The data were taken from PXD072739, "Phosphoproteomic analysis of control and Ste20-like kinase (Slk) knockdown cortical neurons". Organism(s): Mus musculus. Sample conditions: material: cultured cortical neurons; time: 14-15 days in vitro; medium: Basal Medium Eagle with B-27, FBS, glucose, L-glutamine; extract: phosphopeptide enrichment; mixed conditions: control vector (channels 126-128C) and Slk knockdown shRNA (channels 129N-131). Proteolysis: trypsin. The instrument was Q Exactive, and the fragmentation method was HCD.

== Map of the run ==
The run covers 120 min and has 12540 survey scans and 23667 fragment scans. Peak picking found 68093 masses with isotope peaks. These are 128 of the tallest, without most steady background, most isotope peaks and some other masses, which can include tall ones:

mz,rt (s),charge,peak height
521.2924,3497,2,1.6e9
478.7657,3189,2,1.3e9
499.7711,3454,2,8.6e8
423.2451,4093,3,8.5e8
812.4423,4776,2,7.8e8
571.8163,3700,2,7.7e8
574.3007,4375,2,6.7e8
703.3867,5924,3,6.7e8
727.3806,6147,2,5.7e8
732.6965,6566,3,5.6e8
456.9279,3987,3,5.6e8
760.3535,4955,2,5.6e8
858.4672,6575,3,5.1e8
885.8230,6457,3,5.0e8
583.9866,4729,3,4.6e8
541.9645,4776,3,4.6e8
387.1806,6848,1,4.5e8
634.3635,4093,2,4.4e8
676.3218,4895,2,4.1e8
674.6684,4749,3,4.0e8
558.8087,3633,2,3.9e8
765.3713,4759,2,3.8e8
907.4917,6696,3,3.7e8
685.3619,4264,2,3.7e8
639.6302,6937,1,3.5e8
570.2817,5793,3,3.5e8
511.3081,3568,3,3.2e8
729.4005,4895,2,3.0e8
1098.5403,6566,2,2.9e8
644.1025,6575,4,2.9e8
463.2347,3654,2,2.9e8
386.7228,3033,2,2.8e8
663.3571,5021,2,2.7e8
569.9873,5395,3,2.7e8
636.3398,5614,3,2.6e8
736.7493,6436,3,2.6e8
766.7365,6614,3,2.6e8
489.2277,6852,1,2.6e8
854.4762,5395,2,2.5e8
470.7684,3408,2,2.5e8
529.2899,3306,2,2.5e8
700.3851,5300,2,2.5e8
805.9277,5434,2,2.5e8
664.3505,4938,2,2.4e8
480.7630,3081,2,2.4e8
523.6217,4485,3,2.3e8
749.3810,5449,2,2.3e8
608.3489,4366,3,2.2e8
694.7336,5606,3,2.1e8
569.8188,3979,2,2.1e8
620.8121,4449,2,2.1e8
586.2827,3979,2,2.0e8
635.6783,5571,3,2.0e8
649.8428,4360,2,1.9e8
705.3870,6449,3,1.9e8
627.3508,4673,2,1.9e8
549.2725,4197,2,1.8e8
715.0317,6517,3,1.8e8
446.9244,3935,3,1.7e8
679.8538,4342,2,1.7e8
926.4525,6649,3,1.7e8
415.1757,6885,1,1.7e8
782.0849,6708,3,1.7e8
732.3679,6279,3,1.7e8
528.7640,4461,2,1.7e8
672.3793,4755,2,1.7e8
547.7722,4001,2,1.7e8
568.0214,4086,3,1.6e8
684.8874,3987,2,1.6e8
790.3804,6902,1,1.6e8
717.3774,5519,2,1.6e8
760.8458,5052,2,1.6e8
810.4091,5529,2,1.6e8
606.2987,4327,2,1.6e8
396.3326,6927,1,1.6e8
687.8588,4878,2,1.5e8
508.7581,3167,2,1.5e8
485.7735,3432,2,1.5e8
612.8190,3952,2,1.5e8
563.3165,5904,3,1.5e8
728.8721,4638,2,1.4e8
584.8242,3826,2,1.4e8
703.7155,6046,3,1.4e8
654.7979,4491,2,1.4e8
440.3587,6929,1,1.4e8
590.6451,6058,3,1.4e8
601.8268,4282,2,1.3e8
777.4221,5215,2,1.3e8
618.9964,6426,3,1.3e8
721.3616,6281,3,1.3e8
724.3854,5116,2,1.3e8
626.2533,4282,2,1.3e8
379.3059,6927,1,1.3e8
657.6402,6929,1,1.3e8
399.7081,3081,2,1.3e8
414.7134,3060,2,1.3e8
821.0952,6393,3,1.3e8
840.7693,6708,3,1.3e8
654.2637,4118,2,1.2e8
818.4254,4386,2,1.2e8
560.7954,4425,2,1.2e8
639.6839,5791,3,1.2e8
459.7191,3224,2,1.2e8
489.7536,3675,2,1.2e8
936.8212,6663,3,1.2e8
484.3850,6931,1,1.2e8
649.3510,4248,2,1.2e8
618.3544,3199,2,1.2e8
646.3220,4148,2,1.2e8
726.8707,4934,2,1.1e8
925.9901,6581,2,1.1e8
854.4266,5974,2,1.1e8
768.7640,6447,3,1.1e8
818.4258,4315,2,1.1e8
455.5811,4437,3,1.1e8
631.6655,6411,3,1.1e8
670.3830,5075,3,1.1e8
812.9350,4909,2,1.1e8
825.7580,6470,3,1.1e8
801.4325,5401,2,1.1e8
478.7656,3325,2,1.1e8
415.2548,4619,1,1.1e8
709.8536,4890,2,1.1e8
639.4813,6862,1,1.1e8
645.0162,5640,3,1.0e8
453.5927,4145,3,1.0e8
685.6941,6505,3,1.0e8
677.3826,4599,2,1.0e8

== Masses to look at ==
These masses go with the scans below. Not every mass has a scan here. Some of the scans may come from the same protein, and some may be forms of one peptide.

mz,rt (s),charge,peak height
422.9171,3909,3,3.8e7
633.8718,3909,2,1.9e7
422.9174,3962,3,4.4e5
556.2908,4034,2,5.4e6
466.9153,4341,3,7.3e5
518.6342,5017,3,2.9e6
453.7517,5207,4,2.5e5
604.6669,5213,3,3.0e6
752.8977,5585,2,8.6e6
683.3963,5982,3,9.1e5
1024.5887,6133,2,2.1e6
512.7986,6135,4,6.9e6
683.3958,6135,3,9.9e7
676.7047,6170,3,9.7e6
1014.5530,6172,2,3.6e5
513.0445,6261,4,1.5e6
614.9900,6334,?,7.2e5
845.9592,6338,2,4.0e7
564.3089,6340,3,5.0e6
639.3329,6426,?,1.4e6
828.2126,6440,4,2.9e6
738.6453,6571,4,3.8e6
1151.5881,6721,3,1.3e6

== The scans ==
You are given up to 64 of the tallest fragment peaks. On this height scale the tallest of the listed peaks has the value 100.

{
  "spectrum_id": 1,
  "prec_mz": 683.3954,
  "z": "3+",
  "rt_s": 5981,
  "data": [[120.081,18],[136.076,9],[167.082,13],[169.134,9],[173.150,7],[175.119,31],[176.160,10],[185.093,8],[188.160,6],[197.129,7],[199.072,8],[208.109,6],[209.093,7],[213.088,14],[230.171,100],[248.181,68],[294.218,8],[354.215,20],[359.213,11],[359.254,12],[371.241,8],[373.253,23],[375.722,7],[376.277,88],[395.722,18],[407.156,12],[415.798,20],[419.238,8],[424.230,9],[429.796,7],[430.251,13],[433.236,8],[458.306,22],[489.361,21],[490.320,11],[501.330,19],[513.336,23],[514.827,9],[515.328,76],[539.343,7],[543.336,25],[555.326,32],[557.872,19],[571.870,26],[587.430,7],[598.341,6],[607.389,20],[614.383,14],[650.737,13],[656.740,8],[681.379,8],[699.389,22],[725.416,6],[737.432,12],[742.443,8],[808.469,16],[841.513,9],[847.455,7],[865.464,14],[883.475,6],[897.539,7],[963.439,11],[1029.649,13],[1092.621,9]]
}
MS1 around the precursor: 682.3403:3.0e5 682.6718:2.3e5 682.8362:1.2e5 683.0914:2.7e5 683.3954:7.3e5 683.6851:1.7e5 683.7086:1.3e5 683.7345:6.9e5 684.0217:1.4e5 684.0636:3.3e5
Explained peaks:
175.119 → y1 +R
371.241 → y3 +PV
555.326 → y5 +PS
587.430 → b1 +[TMT6plex]-K[TMT6plex]
294.218 → b1++
373.253 → b3++ +AS
429.796 → b4++ +I
458.306 → b5++ +G
1029.649 → b6 +N
515.328 → b6++
571.870 → b7++ +I
607.389 → b8++ +A
354.215 → y3-NH3
737.432 → y7-H3PO4
808.469 → y8-H3PO4
1092.621 → y11-H3PO4
650.737 → prec-H3PO4+++
230.171 → cleaved tag
Proposed peptides:
* [TMT6plex]-K[TMT6plex]ASIGNIALS[Phospho]PSPVR, probability 98%
From: SH3-containing GRB2-like protein 3-interacting protein 1 (Sgip1, Q8VD37)

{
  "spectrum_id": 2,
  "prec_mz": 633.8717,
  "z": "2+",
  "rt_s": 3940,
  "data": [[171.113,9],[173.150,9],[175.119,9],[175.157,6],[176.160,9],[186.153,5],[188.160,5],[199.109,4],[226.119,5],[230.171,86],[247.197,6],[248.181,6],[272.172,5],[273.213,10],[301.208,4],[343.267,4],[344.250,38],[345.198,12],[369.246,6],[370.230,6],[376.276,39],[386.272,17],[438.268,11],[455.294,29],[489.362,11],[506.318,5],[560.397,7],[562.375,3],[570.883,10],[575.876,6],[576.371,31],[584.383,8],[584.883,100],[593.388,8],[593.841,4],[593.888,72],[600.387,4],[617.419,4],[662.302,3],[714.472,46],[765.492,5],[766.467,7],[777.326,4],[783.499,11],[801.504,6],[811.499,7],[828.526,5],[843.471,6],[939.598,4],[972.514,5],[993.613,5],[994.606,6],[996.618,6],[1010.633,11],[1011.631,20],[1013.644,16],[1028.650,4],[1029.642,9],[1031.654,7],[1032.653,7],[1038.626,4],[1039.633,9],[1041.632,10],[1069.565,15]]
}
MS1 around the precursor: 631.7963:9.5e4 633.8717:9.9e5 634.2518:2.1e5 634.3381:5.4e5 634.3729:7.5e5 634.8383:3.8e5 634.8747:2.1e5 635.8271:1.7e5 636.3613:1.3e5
Explained peaks:
376.276 → y1 +K[TMT6plex]
489.362 → y2 +I
560.397 → y3 +A
617.419 → y4 +G
714.472 → y5 +P
386.272 → b1 +[TMT6plex]-R
600.387 → y4-NH3
783.499 → y6-H3PO4
455.294 → b2-H3PO4
584.883 → prec-H3PO4++
226.119 → internal-PGA
230.171 → cleaved tag
Proposed peptides:
* [TMT6plex]-RS[Phospho]PGAIK[TMT6plex], probability 99%
From: SH3-containing GRB2-like protein 3-interacting protein 1 (Sgip1, Q8VD37)

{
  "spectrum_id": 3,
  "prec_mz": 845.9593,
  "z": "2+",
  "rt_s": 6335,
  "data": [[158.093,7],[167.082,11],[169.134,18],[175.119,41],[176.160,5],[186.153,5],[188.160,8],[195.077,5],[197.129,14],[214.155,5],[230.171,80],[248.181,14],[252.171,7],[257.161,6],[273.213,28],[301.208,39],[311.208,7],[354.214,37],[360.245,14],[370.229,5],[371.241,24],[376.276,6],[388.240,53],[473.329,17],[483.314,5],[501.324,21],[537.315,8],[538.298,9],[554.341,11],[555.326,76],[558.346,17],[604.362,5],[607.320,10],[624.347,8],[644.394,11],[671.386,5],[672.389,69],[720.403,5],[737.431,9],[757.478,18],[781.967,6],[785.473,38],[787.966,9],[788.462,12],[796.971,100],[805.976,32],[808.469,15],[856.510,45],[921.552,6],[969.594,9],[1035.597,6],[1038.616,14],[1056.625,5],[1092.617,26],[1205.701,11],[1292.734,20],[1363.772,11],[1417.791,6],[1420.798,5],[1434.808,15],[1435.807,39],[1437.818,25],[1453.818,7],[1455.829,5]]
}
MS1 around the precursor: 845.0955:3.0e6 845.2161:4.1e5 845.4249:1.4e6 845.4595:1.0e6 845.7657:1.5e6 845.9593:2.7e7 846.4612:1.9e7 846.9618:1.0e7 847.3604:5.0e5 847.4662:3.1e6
Compared with scan 1, this peptide measures about 357.26 Da lighter. The peaks in common include scan 1's y1, y3 and y5. Shifted by that mass: that scan's b6 to 672.389 (b5 here).
Explained peaks:
175.119 → y1 +R
371.241 → y3 +PV
555.326 → y5 +PS
301.208 → b1 +[TMT6plex]-A
388.240 → b2 +S
501.324 → b3 +I
558.346 → b4 +G
672.389 → b5 +N
785.473 → b6 +I
856.510 → b7 +A
969.594 → b8 +L
158.093 → y1-NH3
257.161 → y2-NH3
354.214 → y3-NH3
537.315 → y5-H2O
538.298 → y5-NH3
624.347 → y6-H3PO4
737.431 → y7-H3PO4
808.469 → y8-H3PO4
921.552 → y9-H3PO4
1035.597 → y10-H3PO4
1092.617 → y11-H3PO4
1205.701 → y12-H3PO4
1292.734 → y13-H3PO4
370.229 → b2-H2O
483.314 → b3-H2O
1038.616 → b9-H3PO4
273.213 → a1
360.245 → a2
473.329 → a3
644.394 → a5
757.478 → a6
796.971 → prec-H3PO4++
169.134 → internal-PV-CO
197.129 → internal-PV
230.171 → cleaved tag
Proposed peptides:
* [TMT6plex]-ASIGNIALS[Phospho]PSPVR, probability 98%
From: SH3-containing GRB2-like protein 3-interacting protein 1 (Sgip1, Q8VD37)

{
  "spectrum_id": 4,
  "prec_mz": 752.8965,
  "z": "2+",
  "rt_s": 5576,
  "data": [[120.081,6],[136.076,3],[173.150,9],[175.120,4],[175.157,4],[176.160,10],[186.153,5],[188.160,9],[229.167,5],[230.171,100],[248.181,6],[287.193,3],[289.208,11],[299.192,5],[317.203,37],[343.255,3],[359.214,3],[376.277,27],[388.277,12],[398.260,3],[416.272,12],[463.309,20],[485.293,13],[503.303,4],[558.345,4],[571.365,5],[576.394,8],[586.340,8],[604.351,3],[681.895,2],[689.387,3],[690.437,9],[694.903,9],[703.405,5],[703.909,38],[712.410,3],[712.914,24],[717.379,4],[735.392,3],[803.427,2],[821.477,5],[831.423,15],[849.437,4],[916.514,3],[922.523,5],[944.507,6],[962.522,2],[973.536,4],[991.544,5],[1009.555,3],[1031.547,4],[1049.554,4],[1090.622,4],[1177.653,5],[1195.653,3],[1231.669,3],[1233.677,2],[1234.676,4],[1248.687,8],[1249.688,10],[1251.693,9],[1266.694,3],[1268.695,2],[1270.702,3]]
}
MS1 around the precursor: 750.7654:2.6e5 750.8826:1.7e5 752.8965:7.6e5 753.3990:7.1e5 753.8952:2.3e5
Explained peaks:
376.277 → y1 +K[TMT6plex]
463.309 → y2 +S
576.394 → y3 +L
690.437 → y4 +N
821.477 → y5 +M
922.523 → y6 +T
317.203 → b1 +[TMT6plex]-S
416.272 → b2 +V
991.544 → y7-H3PO4
1090.622 → y8-H3PO4
398.260 → b2-H2O
485.293 → b3-H3PO4
586.340 → b4-H3PO4
717.379 → b5-H3PO4
831.423 → b6-H3PO4
944.507 → b7-H3PO4
1031.547 → b8-H3PO4
289.208 → a1
388.277 → a2
703.909 → prec-H3PO4++
230.171 → cleaved tag
Proposed peptides:
* [TMT6plex]-SVS[Phospho]TMNLSK[TMT6plex], probability 80%
* [TMT6plex]-SVST[Phospho]MNLSK[TMT6plex], probability 15%
Same sequence; the site is what is uncertain.
From: Ensconsin (Map7, O88735)

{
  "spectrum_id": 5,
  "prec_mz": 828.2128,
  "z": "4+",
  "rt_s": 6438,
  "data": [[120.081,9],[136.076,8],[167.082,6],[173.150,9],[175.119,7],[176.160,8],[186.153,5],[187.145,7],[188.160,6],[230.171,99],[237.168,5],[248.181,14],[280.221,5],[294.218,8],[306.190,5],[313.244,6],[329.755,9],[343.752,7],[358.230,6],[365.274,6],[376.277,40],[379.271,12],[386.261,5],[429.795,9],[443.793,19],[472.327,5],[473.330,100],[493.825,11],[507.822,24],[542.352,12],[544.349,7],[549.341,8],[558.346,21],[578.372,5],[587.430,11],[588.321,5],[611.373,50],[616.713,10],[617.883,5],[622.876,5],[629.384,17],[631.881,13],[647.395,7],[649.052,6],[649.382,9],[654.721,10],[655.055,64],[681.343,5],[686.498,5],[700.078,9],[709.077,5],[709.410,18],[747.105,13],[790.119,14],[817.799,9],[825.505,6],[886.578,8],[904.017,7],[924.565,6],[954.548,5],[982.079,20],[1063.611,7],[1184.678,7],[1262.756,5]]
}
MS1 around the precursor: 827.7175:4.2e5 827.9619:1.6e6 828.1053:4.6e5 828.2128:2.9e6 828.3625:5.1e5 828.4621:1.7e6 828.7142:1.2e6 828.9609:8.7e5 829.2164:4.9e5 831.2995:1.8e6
Explained peaks:
376.277 → y1 +K[TMT6plex]
473.330 → y2 +P
237.168 → y2++
587.430 → b1 +[TMT6plex]-K[TMT6plex]
294.218 → b1++
686.498 → b2 +V
343.752 → b2++
379.271 → b3++ +A
886.578 → b4 +E
443.793 → b4++
507.822 → b5++ +Q
558.346 → b6++ +T
1262.756 → b7 +F
631.881 → b7++
578.372 → b9+++ +IK[TMT6plex]
924.565 → b10++ +D
616.713 → b10+++
982.079 → b11++ +D
655.055 → b11+++
1063.611 → b12++ +Y
709.410 → b12+++
747.105 → b13+++ +L
1184.678 → b14++ +E
790.119 → b14+++
542.352 → y3-H3PO4
629.384 → y4-H3PO4
549.341 → b6-H2O++
622.876 → b7-H2O++
588.321 → internal-K[TMT6plex]DD
120.081 → imm F
136.076 → imm Y
230.171 → cleaved tag
Proposed peptides:
* [TMT6plex]-K[TMT6plex]VAEQTFIK[TMT6plex]DDYLETLSS[Phospho]PK[TMT6plex] via the M+1 peak, probability 90%
From: SH3-containing GRB2-like protein 3-interacting protein 1 (Sgip1, Q8VD37)

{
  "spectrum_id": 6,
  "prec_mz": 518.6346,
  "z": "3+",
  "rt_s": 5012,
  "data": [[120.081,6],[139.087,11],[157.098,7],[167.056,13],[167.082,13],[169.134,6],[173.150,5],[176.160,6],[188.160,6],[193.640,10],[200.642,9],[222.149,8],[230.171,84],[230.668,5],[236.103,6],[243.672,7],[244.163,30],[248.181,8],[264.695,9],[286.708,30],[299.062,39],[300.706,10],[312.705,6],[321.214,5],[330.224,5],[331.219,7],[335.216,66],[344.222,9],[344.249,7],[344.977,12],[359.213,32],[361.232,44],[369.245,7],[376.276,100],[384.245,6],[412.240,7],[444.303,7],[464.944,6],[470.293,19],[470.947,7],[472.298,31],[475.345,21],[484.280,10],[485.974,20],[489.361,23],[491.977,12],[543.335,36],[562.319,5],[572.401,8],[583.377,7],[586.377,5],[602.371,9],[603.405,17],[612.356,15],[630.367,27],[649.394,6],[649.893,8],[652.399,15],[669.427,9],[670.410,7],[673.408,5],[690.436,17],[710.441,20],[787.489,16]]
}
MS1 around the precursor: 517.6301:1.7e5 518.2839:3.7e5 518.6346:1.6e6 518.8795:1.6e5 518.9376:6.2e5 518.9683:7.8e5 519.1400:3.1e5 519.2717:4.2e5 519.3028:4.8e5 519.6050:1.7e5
Explained peaks:
376.276 → y1 +K[TMT6plex]
489.361 → y2 +L
603.405 → y3 +N
690.436 → y4 +S
787.489 → y5 +P
193.640 → b1++ +[TMT6plex]-R
244.163 → b2++ +T
300.706 → b3++ +L
586.377 → y3-NH3
673.408 → y4-NH3
470.293 → b2-NH3
583.377 → b3-NH3
669.427 → b4-H3PO4
335.216 → b4-H3PO4++
484.280 → b7-H3PO4++
485.974 → prec-H3PO4+++
230.171 → cleaved tag
Proposed peptides:
* [TMT6plex]-RTLS[Phospho]PSNLK[TMT6plex], probability 99%
From: Ensconsin (Map7, O88735)

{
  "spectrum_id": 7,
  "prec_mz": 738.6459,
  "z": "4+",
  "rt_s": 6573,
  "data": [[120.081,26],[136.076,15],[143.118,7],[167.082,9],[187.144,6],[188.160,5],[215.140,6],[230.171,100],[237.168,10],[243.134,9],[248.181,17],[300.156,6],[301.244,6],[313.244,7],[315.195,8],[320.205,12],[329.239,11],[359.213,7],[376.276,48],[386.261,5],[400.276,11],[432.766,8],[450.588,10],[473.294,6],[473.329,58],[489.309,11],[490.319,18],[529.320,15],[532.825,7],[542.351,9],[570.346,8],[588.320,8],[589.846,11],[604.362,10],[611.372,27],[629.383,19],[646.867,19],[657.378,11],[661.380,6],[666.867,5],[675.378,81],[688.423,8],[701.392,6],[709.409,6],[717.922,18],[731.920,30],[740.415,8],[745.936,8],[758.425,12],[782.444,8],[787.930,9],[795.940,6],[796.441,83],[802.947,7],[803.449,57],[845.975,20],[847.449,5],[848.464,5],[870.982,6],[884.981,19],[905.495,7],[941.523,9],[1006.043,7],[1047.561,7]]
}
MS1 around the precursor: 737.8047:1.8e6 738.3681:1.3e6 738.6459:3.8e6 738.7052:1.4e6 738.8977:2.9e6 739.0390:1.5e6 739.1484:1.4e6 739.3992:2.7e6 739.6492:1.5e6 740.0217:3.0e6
Explained peaks:
376.276 → y1 +K[TMT6plex]
473.329 → y2 +P
237.168 → y2++
329.239 → b1 +[TMT6plex]-V
400.276 → b2 +A
529.320 → b3 +E
657.378 → b4 +Q
758.425 → b5 +T
905.495 → b6 +F
688.423 → b8++ +IK[TMT6plex]
745.936 → b9++ +D
803.449 → b10++ +D
884.981 → b11++ +Y
941.523 → b12++ +L
1006.043 → b13++ +E
542.351 → y3-H3PO4
629.383 → y4-H3PO4
315.195 → y4-H3PO4++
740.415 → b5-H2O
1047.561 → b14-H2O++
301.244 → a1
588.320 → internal-K[TMT6plex]DD
120.081 → imm F
136.076 → imm Y
230.171 → cleaved tag
Proposed peptides:
* [TMT6plex]-VAEQTFIK[TMT6plex]DDYLETLSS[Phospho]PK[TMT6plex], probability 95%
* [TMT6plex]-VAEQTFIK[TMT6plex]DDYLETLS[Phospho]SPK[TMT6plex], probability 5%
Same sequence; the site is what is uncertain.
From: SH3-containing GRB2-like protein 3-interacting protein 1 (Sgip1, Q8VD37)

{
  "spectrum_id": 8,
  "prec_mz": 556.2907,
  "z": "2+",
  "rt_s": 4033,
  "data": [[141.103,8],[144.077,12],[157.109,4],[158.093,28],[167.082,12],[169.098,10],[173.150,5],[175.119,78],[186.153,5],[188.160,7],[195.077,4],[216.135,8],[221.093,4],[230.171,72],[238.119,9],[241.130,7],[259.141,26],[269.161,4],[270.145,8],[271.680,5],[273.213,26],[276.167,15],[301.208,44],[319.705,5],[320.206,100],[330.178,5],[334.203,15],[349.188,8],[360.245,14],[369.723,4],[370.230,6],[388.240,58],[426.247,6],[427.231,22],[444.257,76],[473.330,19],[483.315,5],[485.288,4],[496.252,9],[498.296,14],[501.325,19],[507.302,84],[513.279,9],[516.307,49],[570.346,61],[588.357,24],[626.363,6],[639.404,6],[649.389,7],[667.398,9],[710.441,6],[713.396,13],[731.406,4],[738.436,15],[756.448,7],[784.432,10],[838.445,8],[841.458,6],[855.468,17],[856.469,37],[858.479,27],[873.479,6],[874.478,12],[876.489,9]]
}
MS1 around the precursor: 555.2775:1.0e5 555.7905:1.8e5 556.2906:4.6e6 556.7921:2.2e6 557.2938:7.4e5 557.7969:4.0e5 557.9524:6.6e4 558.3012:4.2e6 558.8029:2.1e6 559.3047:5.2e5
Explained peaks:
175.119 → y1 +R
276.167 → y2 +T
444.257 → y4 +PA
301.208 → b1 +[TMT6plex]-A
388.240 → b2 +S
501.325 → b3 +L
157.109 → y1-H2O
158.093 → y1-NH3
259.141 → y2-NH3
330.178 → y3-NH3
426.247 → y4-H2O
427.231 → y4-NH3
513.279 → y5-H3PO4
626.363 → y6-H3PO4
713.396 → y7-H3PO4
370.230 → b2-H2O
483.315 → b3-H2O
570.346 → b4-H3PO4
667.398 → b5-H3PO4
738.436 → b6-H3PO4
273.213 → a1
360.245 → a2
473.330 → a3
507.302 → prec-H3PO4++
141.103 → internal-PA-CO
169.098 → internal-PA
270.145 → internal-PAT
230.171 → cleaved tag
Proposed peptides:
* [TMT6plex]-ASLS[Phospho]PATR, probability 99%
From: Voltage-dependent T-type calcium channel subunit alpha (Cacna1i, E9Q7P2)

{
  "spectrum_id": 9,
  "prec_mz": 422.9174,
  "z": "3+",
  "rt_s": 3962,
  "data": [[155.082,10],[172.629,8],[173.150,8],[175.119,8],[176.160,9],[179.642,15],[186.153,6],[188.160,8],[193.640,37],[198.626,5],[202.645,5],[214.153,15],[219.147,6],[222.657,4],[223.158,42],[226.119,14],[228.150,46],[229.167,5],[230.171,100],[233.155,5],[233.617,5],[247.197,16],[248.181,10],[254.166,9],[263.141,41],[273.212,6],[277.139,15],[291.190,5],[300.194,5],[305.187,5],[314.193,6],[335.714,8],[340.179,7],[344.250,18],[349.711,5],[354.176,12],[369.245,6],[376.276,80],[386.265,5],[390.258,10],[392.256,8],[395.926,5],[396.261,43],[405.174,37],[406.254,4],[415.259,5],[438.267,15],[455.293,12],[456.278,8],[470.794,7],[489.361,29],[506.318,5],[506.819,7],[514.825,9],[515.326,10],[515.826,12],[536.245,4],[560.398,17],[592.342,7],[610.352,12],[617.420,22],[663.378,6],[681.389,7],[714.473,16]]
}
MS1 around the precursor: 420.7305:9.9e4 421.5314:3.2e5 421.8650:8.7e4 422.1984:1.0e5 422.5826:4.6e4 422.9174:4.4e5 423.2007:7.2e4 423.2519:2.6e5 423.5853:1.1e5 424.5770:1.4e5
Same neutral mass as scan 2, at another charge and at about the same time. The peaks in common include that scan's y1, y2, y3, y4 and y5.
Explained peaks:
376.276 → y1 +K[TMT6plex]
489.361 → y2 +I
560.398 → y3 +A
617.420 → y4 +G
714.473 → y5 +P
193.640 → b1++ +[TMT6plex]-R
277.139 → b2++ +S[Phospho]
354.176 → b4++ +PG
455.293 → b2-H3PO4
536.245 → b2-NH3
228.150 → b2-H3PO4++
305.187 → b4-H3PO4++
390.258 → prec-H3PO4+++
226.119 → internal-PGA
230.171 → cleaved tag
Proposed peptides:
* [TMT6plex]-RS[Phospho]PGAIK[TMT6plex], probability 99%
From: SH3-containing GRB2-like protein 3-interacting protein 1 (Sgip1, Q8VD37)

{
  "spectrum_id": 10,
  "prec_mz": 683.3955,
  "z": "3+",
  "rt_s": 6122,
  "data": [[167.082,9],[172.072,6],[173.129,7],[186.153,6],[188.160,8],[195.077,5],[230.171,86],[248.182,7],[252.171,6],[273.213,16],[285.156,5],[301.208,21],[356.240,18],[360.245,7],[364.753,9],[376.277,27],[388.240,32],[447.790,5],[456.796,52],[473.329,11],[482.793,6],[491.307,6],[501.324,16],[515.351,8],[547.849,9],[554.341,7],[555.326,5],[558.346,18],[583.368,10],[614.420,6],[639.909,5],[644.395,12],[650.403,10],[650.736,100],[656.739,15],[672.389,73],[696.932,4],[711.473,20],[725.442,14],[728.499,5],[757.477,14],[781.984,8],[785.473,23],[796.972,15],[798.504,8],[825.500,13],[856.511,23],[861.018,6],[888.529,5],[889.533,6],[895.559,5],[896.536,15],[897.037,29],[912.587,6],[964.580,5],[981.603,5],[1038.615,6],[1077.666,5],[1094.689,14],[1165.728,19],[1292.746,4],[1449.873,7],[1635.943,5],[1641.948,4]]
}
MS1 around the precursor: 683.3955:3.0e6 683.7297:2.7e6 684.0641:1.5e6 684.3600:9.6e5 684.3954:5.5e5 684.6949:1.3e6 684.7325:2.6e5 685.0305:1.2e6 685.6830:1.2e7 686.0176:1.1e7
Against scan 3, this peptide measures about 357.26 Da heavier. Shared peaks include that scan's b1, b2, b3, b4, b5, b6 and b7. Moved by the same mass: scan 3's y3 to 728.499 (y4 here), y5 to 912.587 (y6 here).
Explained peaks:
376.277 → y1 +K[TMT6plex]
728.499 → y4 +PVR
364.753 → y4++
912.587 → y6 +PS
456.796 → y6++
301.208 → b1 +[TMT6plex]-A
388.240 → b2 +S
501.324 → b3 +I
558.346 → b4 +G
672.389 → b5 +N
785.473 → b6 +I
856.511 → b7 +A
515.351 → y2-NH3
614.420 → y3-NH3
711.473 → y4-NH3
356.240 → y4-NH3++
798.504 → y5-NH3
895.559 → y6-NH3
447.790 → y6-H2O++
981.603 → y7-H3PO4
491.307 → y7-H3PO4++
1094.689 → y8-H3PO4
547.849 → y8-H3PO4++
1165.728 → y9-H3PO4
583.368 → y9-H3PO4++
639.909 → y10-H3PO4++
696.932 → y11-H3PO4++
1449.873 → y12-H3PO4
725.442 → y12-H3PO4++
781.984 → y13-H3PO4++
825.500 → y14-H3PO4++
1038.615 → b9-H3PO4
273.213 → a1
360.245 → a2
473.329 → a3
644.395 → a5
757.477 → a6
650.736 → prec-H3PO4+++
172.072 → internal-GN
285.156 → internal-IGN
230.171 → cleaved tag
Proposed peptides:
* [TMT6plex]-ASIGNIALS[Phospho]PSPVRK[TMT6plex], probability 99%
From: SH3-containing GRB2-like protein 3-interacting protein 1 (Sgip1, Q8VD37)

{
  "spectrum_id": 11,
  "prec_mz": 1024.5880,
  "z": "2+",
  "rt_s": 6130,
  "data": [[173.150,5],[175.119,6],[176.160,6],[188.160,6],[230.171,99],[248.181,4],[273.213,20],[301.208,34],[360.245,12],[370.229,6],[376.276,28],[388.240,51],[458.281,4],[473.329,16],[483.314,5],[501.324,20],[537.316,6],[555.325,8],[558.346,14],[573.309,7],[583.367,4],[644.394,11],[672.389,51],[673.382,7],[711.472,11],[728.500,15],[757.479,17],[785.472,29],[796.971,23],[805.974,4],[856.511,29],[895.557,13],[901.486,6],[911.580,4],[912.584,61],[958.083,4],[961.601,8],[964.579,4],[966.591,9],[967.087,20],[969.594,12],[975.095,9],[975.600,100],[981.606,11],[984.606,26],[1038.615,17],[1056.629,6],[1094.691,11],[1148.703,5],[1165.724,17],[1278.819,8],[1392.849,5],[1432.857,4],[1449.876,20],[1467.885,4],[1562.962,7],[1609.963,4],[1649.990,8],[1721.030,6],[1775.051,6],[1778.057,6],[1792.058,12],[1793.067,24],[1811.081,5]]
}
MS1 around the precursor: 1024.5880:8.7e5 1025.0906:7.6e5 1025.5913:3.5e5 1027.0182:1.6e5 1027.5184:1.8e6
Same neutral mass as scan 10, at another charge and at about the same time. Shared peaks include scan 10's b3, b4, b5, b6, b7, y1, y4 and y6.
Explained peaks:
376.276 → y1 +K[TMT6plex]
728.500 → y4 +PVR
912.584 → y6 +PS
301.208 → b1 +[TMT6plex]-A
388.240 → b2 +S
501.324 → b3 +I
558.346 → b4 +G
672.389 → b5 +N
785.472 → b6 +I
856.511 → b7 +A
969.594 → b8 +L
711.472 → y4-NH3
895.557 → y6-NH3
981.606 → y7-H3PO4
1094.691 → y8-H3PO4
1165.724 → y9-H3PO4
583.367 → y9-H3PO4++
1278.819 → y10-H3PO4
1392.849 → y11-H3PO4
1449.876 → y12-H3PO4
1562.962 → y13-H3PO4
1649.990 → y14-H3PO4
370.229 → b2-H2O
483.314 → b3-H2O
1038.615 → b9-H3PO4
273.213 → a1
360.245 → a2
473.329 → a3
644.394 → a5
757.479 → a6
975.600 → prec-H3PO4++
537.316 → internal-PSPVR
230.171 → cleaved tag
Proposed peptides:
* [TMT6plex]-ASIGNIALS[Phospho]PSPVRK[TMT6plex], probability 98%
From: SH3-containing GRB2-like protein 3-interacting protein 1 (Sgip1, Q8VD37)

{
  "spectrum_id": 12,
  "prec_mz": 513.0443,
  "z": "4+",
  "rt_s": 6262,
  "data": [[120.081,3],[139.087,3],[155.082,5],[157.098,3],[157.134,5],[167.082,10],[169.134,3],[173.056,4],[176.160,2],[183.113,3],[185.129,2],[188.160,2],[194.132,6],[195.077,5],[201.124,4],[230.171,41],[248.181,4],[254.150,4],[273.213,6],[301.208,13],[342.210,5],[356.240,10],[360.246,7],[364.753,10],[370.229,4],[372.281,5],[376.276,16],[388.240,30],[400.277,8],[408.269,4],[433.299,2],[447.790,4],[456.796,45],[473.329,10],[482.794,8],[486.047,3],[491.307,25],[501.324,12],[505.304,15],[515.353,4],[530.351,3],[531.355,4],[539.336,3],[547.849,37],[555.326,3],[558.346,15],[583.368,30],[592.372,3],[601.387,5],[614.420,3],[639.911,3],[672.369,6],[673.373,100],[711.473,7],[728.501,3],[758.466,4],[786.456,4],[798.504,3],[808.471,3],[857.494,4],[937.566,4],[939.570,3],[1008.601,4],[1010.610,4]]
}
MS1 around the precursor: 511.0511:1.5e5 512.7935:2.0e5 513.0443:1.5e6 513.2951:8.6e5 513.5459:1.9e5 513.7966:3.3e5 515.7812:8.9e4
Explained peaks:
376.276 → y1 +K[TMT6plex]
728.501 → y4 +PVR
364.753 → y4++
408.269 → y5++ +S
456.796 → y6++ +P
301.208 → b1 +[TMT6plex]-A
388.240 → b2 +S
501.324 → b3 +I
558.346 → b4 +G
515.353 → y2-NH3
614.420 → y3-NH3
711.473 → y4-NH3
356.240 → y4-NH3++
798.504 → y5-NH3
447.790 → y6-H2O++
491.307 → y7-H3PO4++
547.849 → y8-H3PO4++
583.368 → y9-H3PO4++
639.911 → y10-H3PO4++
370.229 → b2-H2O
273.213 → a1
360.246 → a2
473.329 → a3
530.351 → a4
157.134 → internal-IA-CO
183.113 → internal-SI-H2O
185.129 → internal-IA
201.124 → internal-SI
230.171 → cleaved tag
531.355 → a4 iso1
Proposed peptides:
* [TMT6plex]-ASIGNIALS[Phospho]PSPVRK[TMT6plex] via the M+1 peak, probability 70%
* none of these, probability 30%
From: SH3-containing GRB2-like protein 3-interacting protein 1 (Sgip1, Q8VD37), if the peptide is right

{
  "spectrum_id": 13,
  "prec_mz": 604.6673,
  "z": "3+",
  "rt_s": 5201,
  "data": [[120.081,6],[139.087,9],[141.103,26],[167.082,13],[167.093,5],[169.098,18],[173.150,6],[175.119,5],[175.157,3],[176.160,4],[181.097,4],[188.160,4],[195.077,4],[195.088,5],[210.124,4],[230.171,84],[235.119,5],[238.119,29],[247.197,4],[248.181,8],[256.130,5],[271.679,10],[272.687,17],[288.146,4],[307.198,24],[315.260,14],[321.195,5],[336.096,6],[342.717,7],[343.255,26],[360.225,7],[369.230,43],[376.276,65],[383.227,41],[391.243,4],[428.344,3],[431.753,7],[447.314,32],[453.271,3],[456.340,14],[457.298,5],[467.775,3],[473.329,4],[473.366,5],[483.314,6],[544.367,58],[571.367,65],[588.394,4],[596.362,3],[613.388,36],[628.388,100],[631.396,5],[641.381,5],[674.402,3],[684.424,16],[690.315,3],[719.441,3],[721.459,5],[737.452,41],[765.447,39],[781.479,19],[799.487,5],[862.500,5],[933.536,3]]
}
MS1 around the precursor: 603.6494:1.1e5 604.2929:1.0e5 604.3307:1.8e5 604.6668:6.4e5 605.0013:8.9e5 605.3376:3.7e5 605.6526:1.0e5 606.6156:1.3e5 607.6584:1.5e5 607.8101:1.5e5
Explained peaks:
376.276 → y1 +K[TMT6plex]
447.314 → y2 +A
544.367 → y3 +P
272.687 → y3++
343.255 → b1 +[TMT6plex]-L
456.340 → b2 +L
571.367 → b3 +D
628.388 → b4 +G
765.447 → b5 +H
383.227 → b5++
862.500 → b6 +P
431.753 → b6++
933.536 → b7 +A
613.388 → y4-H3PO4
307.198 → y4-H3PO4++
684.424 → y5-H3PO4
342.717 → y5-H3PO4++
781.479 → y6-H3PO4
391.243 → y6-H3PO4++
315.260 → a1
428.344 → a2
737.452 → a5
141.103 → internal-PA-CO
167.093 → internal-GH-CO
169.098 → internal-PA
195.088 → internal-GH
235.119 → internal-HP
336.096 → internal-PAS[Phospho]
230.171 → cleaved tag
Proposed peptides:
* [TMT6plex]-LLDGHPAPAS[Phospho]PAK[TMT6plex], probability 99%
From: Transmembrane protein 176B (Tmem176b, Q9R1Q6)

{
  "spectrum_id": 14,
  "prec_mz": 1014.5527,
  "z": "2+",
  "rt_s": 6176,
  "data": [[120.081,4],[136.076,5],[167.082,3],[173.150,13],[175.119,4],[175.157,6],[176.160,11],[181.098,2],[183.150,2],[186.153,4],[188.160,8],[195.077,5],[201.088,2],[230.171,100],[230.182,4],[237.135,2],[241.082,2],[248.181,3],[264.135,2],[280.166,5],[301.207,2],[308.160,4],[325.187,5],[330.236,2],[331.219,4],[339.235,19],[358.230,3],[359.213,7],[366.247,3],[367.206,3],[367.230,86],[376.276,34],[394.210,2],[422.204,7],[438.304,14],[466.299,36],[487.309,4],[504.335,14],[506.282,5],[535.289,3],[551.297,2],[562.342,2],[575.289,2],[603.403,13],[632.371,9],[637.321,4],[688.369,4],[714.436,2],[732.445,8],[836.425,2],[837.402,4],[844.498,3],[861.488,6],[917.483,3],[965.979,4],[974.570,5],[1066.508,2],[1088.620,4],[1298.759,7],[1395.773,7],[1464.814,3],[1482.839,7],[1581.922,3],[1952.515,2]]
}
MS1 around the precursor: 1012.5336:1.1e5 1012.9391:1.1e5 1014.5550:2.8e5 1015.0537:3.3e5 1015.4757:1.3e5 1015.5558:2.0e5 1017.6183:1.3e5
Explained peaks:
376.276 → y1 +K[TMT6plex]
504.335 → y2 +Q
603.403 → y3 +V
732.445 → y4 +E
861.488 → y5 +E
974.570 → y6 +L
1088.620 → y7 +N
1298.759 → y9 +PL
367.230 → b1 +[TMT6plex]-H
466.299 → b2 +V
487.309 → y2-NH3
714.436 → y4-H2O
1464.814 → y11-H3PO4
632.371 → b4-H3PO4
339.235 → a1
438.304 → a2
325.187 → internal-PLN
230.171 → cleaved tag
Proposed peptides:
* [TMT6plex]-HVPS[Phospho]PLNLEEVQK[TMT6plex], probability 99%
From: SH3-containing GRB2-like protein 3-interacting protein 1 (Sgip1, Q8VD37)

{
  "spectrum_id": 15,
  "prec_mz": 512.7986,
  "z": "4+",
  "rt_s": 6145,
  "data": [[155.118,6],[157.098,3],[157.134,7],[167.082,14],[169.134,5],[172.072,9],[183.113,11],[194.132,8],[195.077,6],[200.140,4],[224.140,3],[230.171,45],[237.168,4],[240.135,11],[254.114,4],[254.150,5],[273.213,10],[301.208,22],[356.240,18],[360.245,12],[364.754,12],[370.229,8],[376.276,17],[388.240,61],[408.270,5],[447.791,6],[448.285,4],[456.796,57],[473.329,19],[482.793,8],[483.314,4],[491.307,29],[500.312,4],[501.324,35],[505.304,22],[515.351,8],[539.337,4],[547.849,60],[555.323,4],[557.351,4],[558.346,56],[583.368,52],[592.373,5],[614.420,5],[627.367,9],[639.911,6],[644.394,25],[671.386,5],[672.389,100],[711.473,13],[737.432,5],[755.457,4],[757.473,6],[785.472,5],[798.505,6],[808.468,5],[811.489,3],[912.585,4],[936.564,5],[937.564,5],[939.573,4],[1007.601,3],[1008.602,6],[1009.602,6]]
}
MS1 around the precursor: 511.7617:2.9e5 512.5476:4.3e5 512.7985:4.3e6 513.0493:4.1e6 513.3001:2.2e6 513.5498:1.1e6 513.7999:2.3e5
Same neutral mass as scan 10, at another charge and at about the same time. Shared peaks include scan 10's b3, b4, b5, b6, y1, y4++, y6 and y6++.
Explained peaks:
376.276 → y1 +K[TMT6plex]
364.754 → y4++ +PVR
408.270 → y5++ +S
912.585 → y6 +P
456.796 → y6++
301.208 → b1 +[TMT6plex]-A
388.240 → b2 +S
501.324 → b3 +I
558.346 → b4 +G
672.389 → b5 +N
785.472 → b6 +I
515.351 → y2-NH3
614.420 → y3-NH3
711.473 → y4-NH3
356.240 → y4-NH3++
798.505 → y5-NH3
447.791 → y6-H2O++
448.285 → y6-NH3++
491.307 → y7-H3PO4++
547.849 → y8-H3PO4++
583.368 → y9-H3PO4++
639.911 → y10-H3PO4++
370.229 → b2-H2O
483.314 → b3-H2O
273.213 → a1
360.245 → a2
473.329 → a3
644.394 → a5
172.072 → internal-GN
230.171 → cleaved tag
Proposed peptides:
* [TMT6plex]-ASIGNIALS[Phospho]PSPVRK[TMT6plex], probability 99%
From: SH3-containing GRB2-like protein 3-interacting protein 1 (Sgip1, Q8VD37)

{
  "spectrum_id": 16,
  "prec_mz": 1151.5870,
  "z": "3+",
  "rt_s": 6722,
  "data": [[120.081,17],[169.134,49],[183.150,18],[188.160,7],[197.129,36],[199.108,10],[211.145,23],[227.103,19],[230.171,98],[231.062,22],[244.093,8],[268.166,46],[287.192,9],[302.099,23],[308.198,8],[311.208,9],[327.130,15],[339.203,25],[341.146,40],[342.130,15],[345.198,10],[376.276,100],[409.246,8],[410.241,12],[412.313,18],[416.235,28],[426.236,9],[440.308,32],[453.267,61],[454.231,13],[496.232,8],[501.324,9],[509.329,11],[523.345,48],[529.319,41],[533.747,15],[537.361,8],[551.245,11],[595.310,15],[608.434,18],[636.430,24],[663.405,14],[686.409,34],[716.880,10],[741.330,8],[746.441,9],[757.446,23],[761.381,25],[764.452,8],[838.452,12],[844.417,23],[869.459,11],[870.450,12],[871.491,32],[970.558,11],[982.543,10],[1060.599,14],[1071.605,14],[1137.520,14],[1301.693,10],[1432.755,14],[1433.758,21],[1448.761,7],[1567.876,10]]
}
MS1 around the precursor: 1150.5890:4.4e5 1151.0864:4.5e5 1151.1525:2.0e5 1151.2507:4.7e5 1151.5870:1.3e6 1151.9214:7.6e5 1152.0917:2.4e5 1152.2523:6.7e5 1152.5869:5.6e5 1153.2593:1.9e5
Explained peaks:
376.276 → y1 +K[TMT6plex]
523.345 → y2 +F
686.409 → y3 +Y
757.446 → y4 +A
871.491 → y5 +N
970.558 → y6 +V
1071.605 → y7 +T
1301.693 → y9 +TE
1448.761 → y10 +F
287.192 → b1 +[TMT6plex]-G
551.245 → b3 +PS[Phospho]
761.381 → b5 +PL
1137.520 → b9
453.267 → b3-H3PO4
663.405 → b5-H3PO4
764.452 → b6-H3PO4
844.417 → b6-H2O
268.166 → internal-PVA
339.203 → internal-PVAA
410.241 → internal-PVAAA
120.081 → imm F
230.171 → cleaved tag
Proposed peptides:
* [TMT6plex]-GPS[Phospho]PLTM[Oxidation]GAQDTLPVAAAFTETVNAYFK[TMT6plex] via the M+1 peak, probability 99%
From: SH3-containing GRB2-like protein 3-interacting protein 1 (Sgip1, Q8VD37)

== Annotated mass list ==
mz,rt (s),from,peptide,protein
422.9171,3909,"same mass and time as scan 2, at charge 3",[TMT6plex]-RS[Phospho]PGAIK[TMT6plex],Sgip1
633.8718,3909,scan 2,[TMT6plex]-RS[Phospho]PGAIK[TMT6plex],Sgip1
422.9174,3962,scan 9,[TMT6plex]-RS[Phospho]PGAIK[TMT6plex],Sgip1
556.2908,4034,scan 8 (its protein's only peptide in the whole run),[TMT6plex]-ASLS[Phospho]PATR,Cacna1i (rests on one peptide)
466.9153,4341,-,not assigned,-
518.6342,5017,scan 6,[TMT6plex]-RTLS[Phospho]PSNLK[TMT6plex],Map7
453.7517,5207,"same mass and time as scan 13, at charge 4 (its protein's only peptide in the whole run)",[TMT6plex]-LLDGHPAPAS[Phospho]PAK[TMT6plex],Tmem176b (rests on one peptide)
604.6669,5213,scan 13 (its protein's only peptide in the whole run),[TMT6plex]-LLDGHPAPAS[Phospho]PAK[TMT6plex],Tmem176b (rests on one peptide)
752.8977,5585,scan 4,[TMT6plex]-SVS[Phospho]TMNLSK[TMT6plex] (site uncertain),Map7
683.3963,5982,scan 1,[TMT6plex]-K[TMT6plex]ASIGNIALS[Phospho]PSPVR,Sgip1
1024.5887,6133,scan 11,[TMT6plex]-ASIGNIALS[Phospho]PSPVRK[TMT6plex],Sgip1
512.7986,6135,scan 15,[TMT6plex]-ASIGNIALS[Phospho]PSPVRK[TMT6plex],Sgip1
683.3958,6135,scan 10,[TMT6plex]-ASIGNIALS[Phospho]PSPVRK[TMT6plex],Sgip1
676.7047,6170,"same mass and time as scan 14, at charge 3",[TMT6plex]-HVPS[Phospho]PLNLEEVQK[TMT6plex],Sgip1
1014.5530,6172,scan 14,[TMT6plex]-HVPS[Phospho]PLNLEEVQK[TMT6plex],Sgip1
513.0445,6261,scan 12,[TMT6plex]-ASIGNIALS[Phospho]PSPVRK[TMT6plex] via the M+1 peak (uncertain),"Sgip1, if the peptide is right"
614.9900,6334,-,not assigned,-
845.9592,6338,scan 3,[TMT6plex]-ASIGNIALS[Phospho]PSPVR,Sgip1
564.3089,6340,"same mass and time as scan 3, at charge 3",[TMT6plex]-ASIGNIALS[Phospho]PSPVR,Sgip1
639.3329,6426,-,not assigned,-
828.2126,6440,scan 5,[TMT6plex]-K[TMT6plex]VAEQTFIK[TMT6plex]DDYLETLSS[Phospho]PK[TMT6plex] via the M+1 peak,Sgip1
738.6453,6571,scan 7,[TMT6plex]-VAEQTFIK[TMT6plex]DDYLETLSS[Phospho]PK[TMT6plex] (site uncertain),Sgip1
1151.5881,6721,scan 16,[TMT6plex]-GPS[Phospho]PLTM[Oxidation]GAQDTLPVAAAFTETVNAYFK[TMT6plex] via the M+1 peak,Sgip1

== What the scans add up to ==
- Scans 1, 2, 3, 5, 7, 9, 10, 11, 14, 15 and 16: 8 peptides of SH3-containing GRB2-like protein 3-interacting protein 1 (Sgip1, Q8VD37). These scans cover residues 140-155, 159-165, 368-400 and 526-553 of its 806 residues. Scan 12 may belong here too.
- Scans 4 and 6: 2 peptides of Ensconsin (Map7, O88735). These scans cover residues 181-189 and 313-321 of its 730 residues.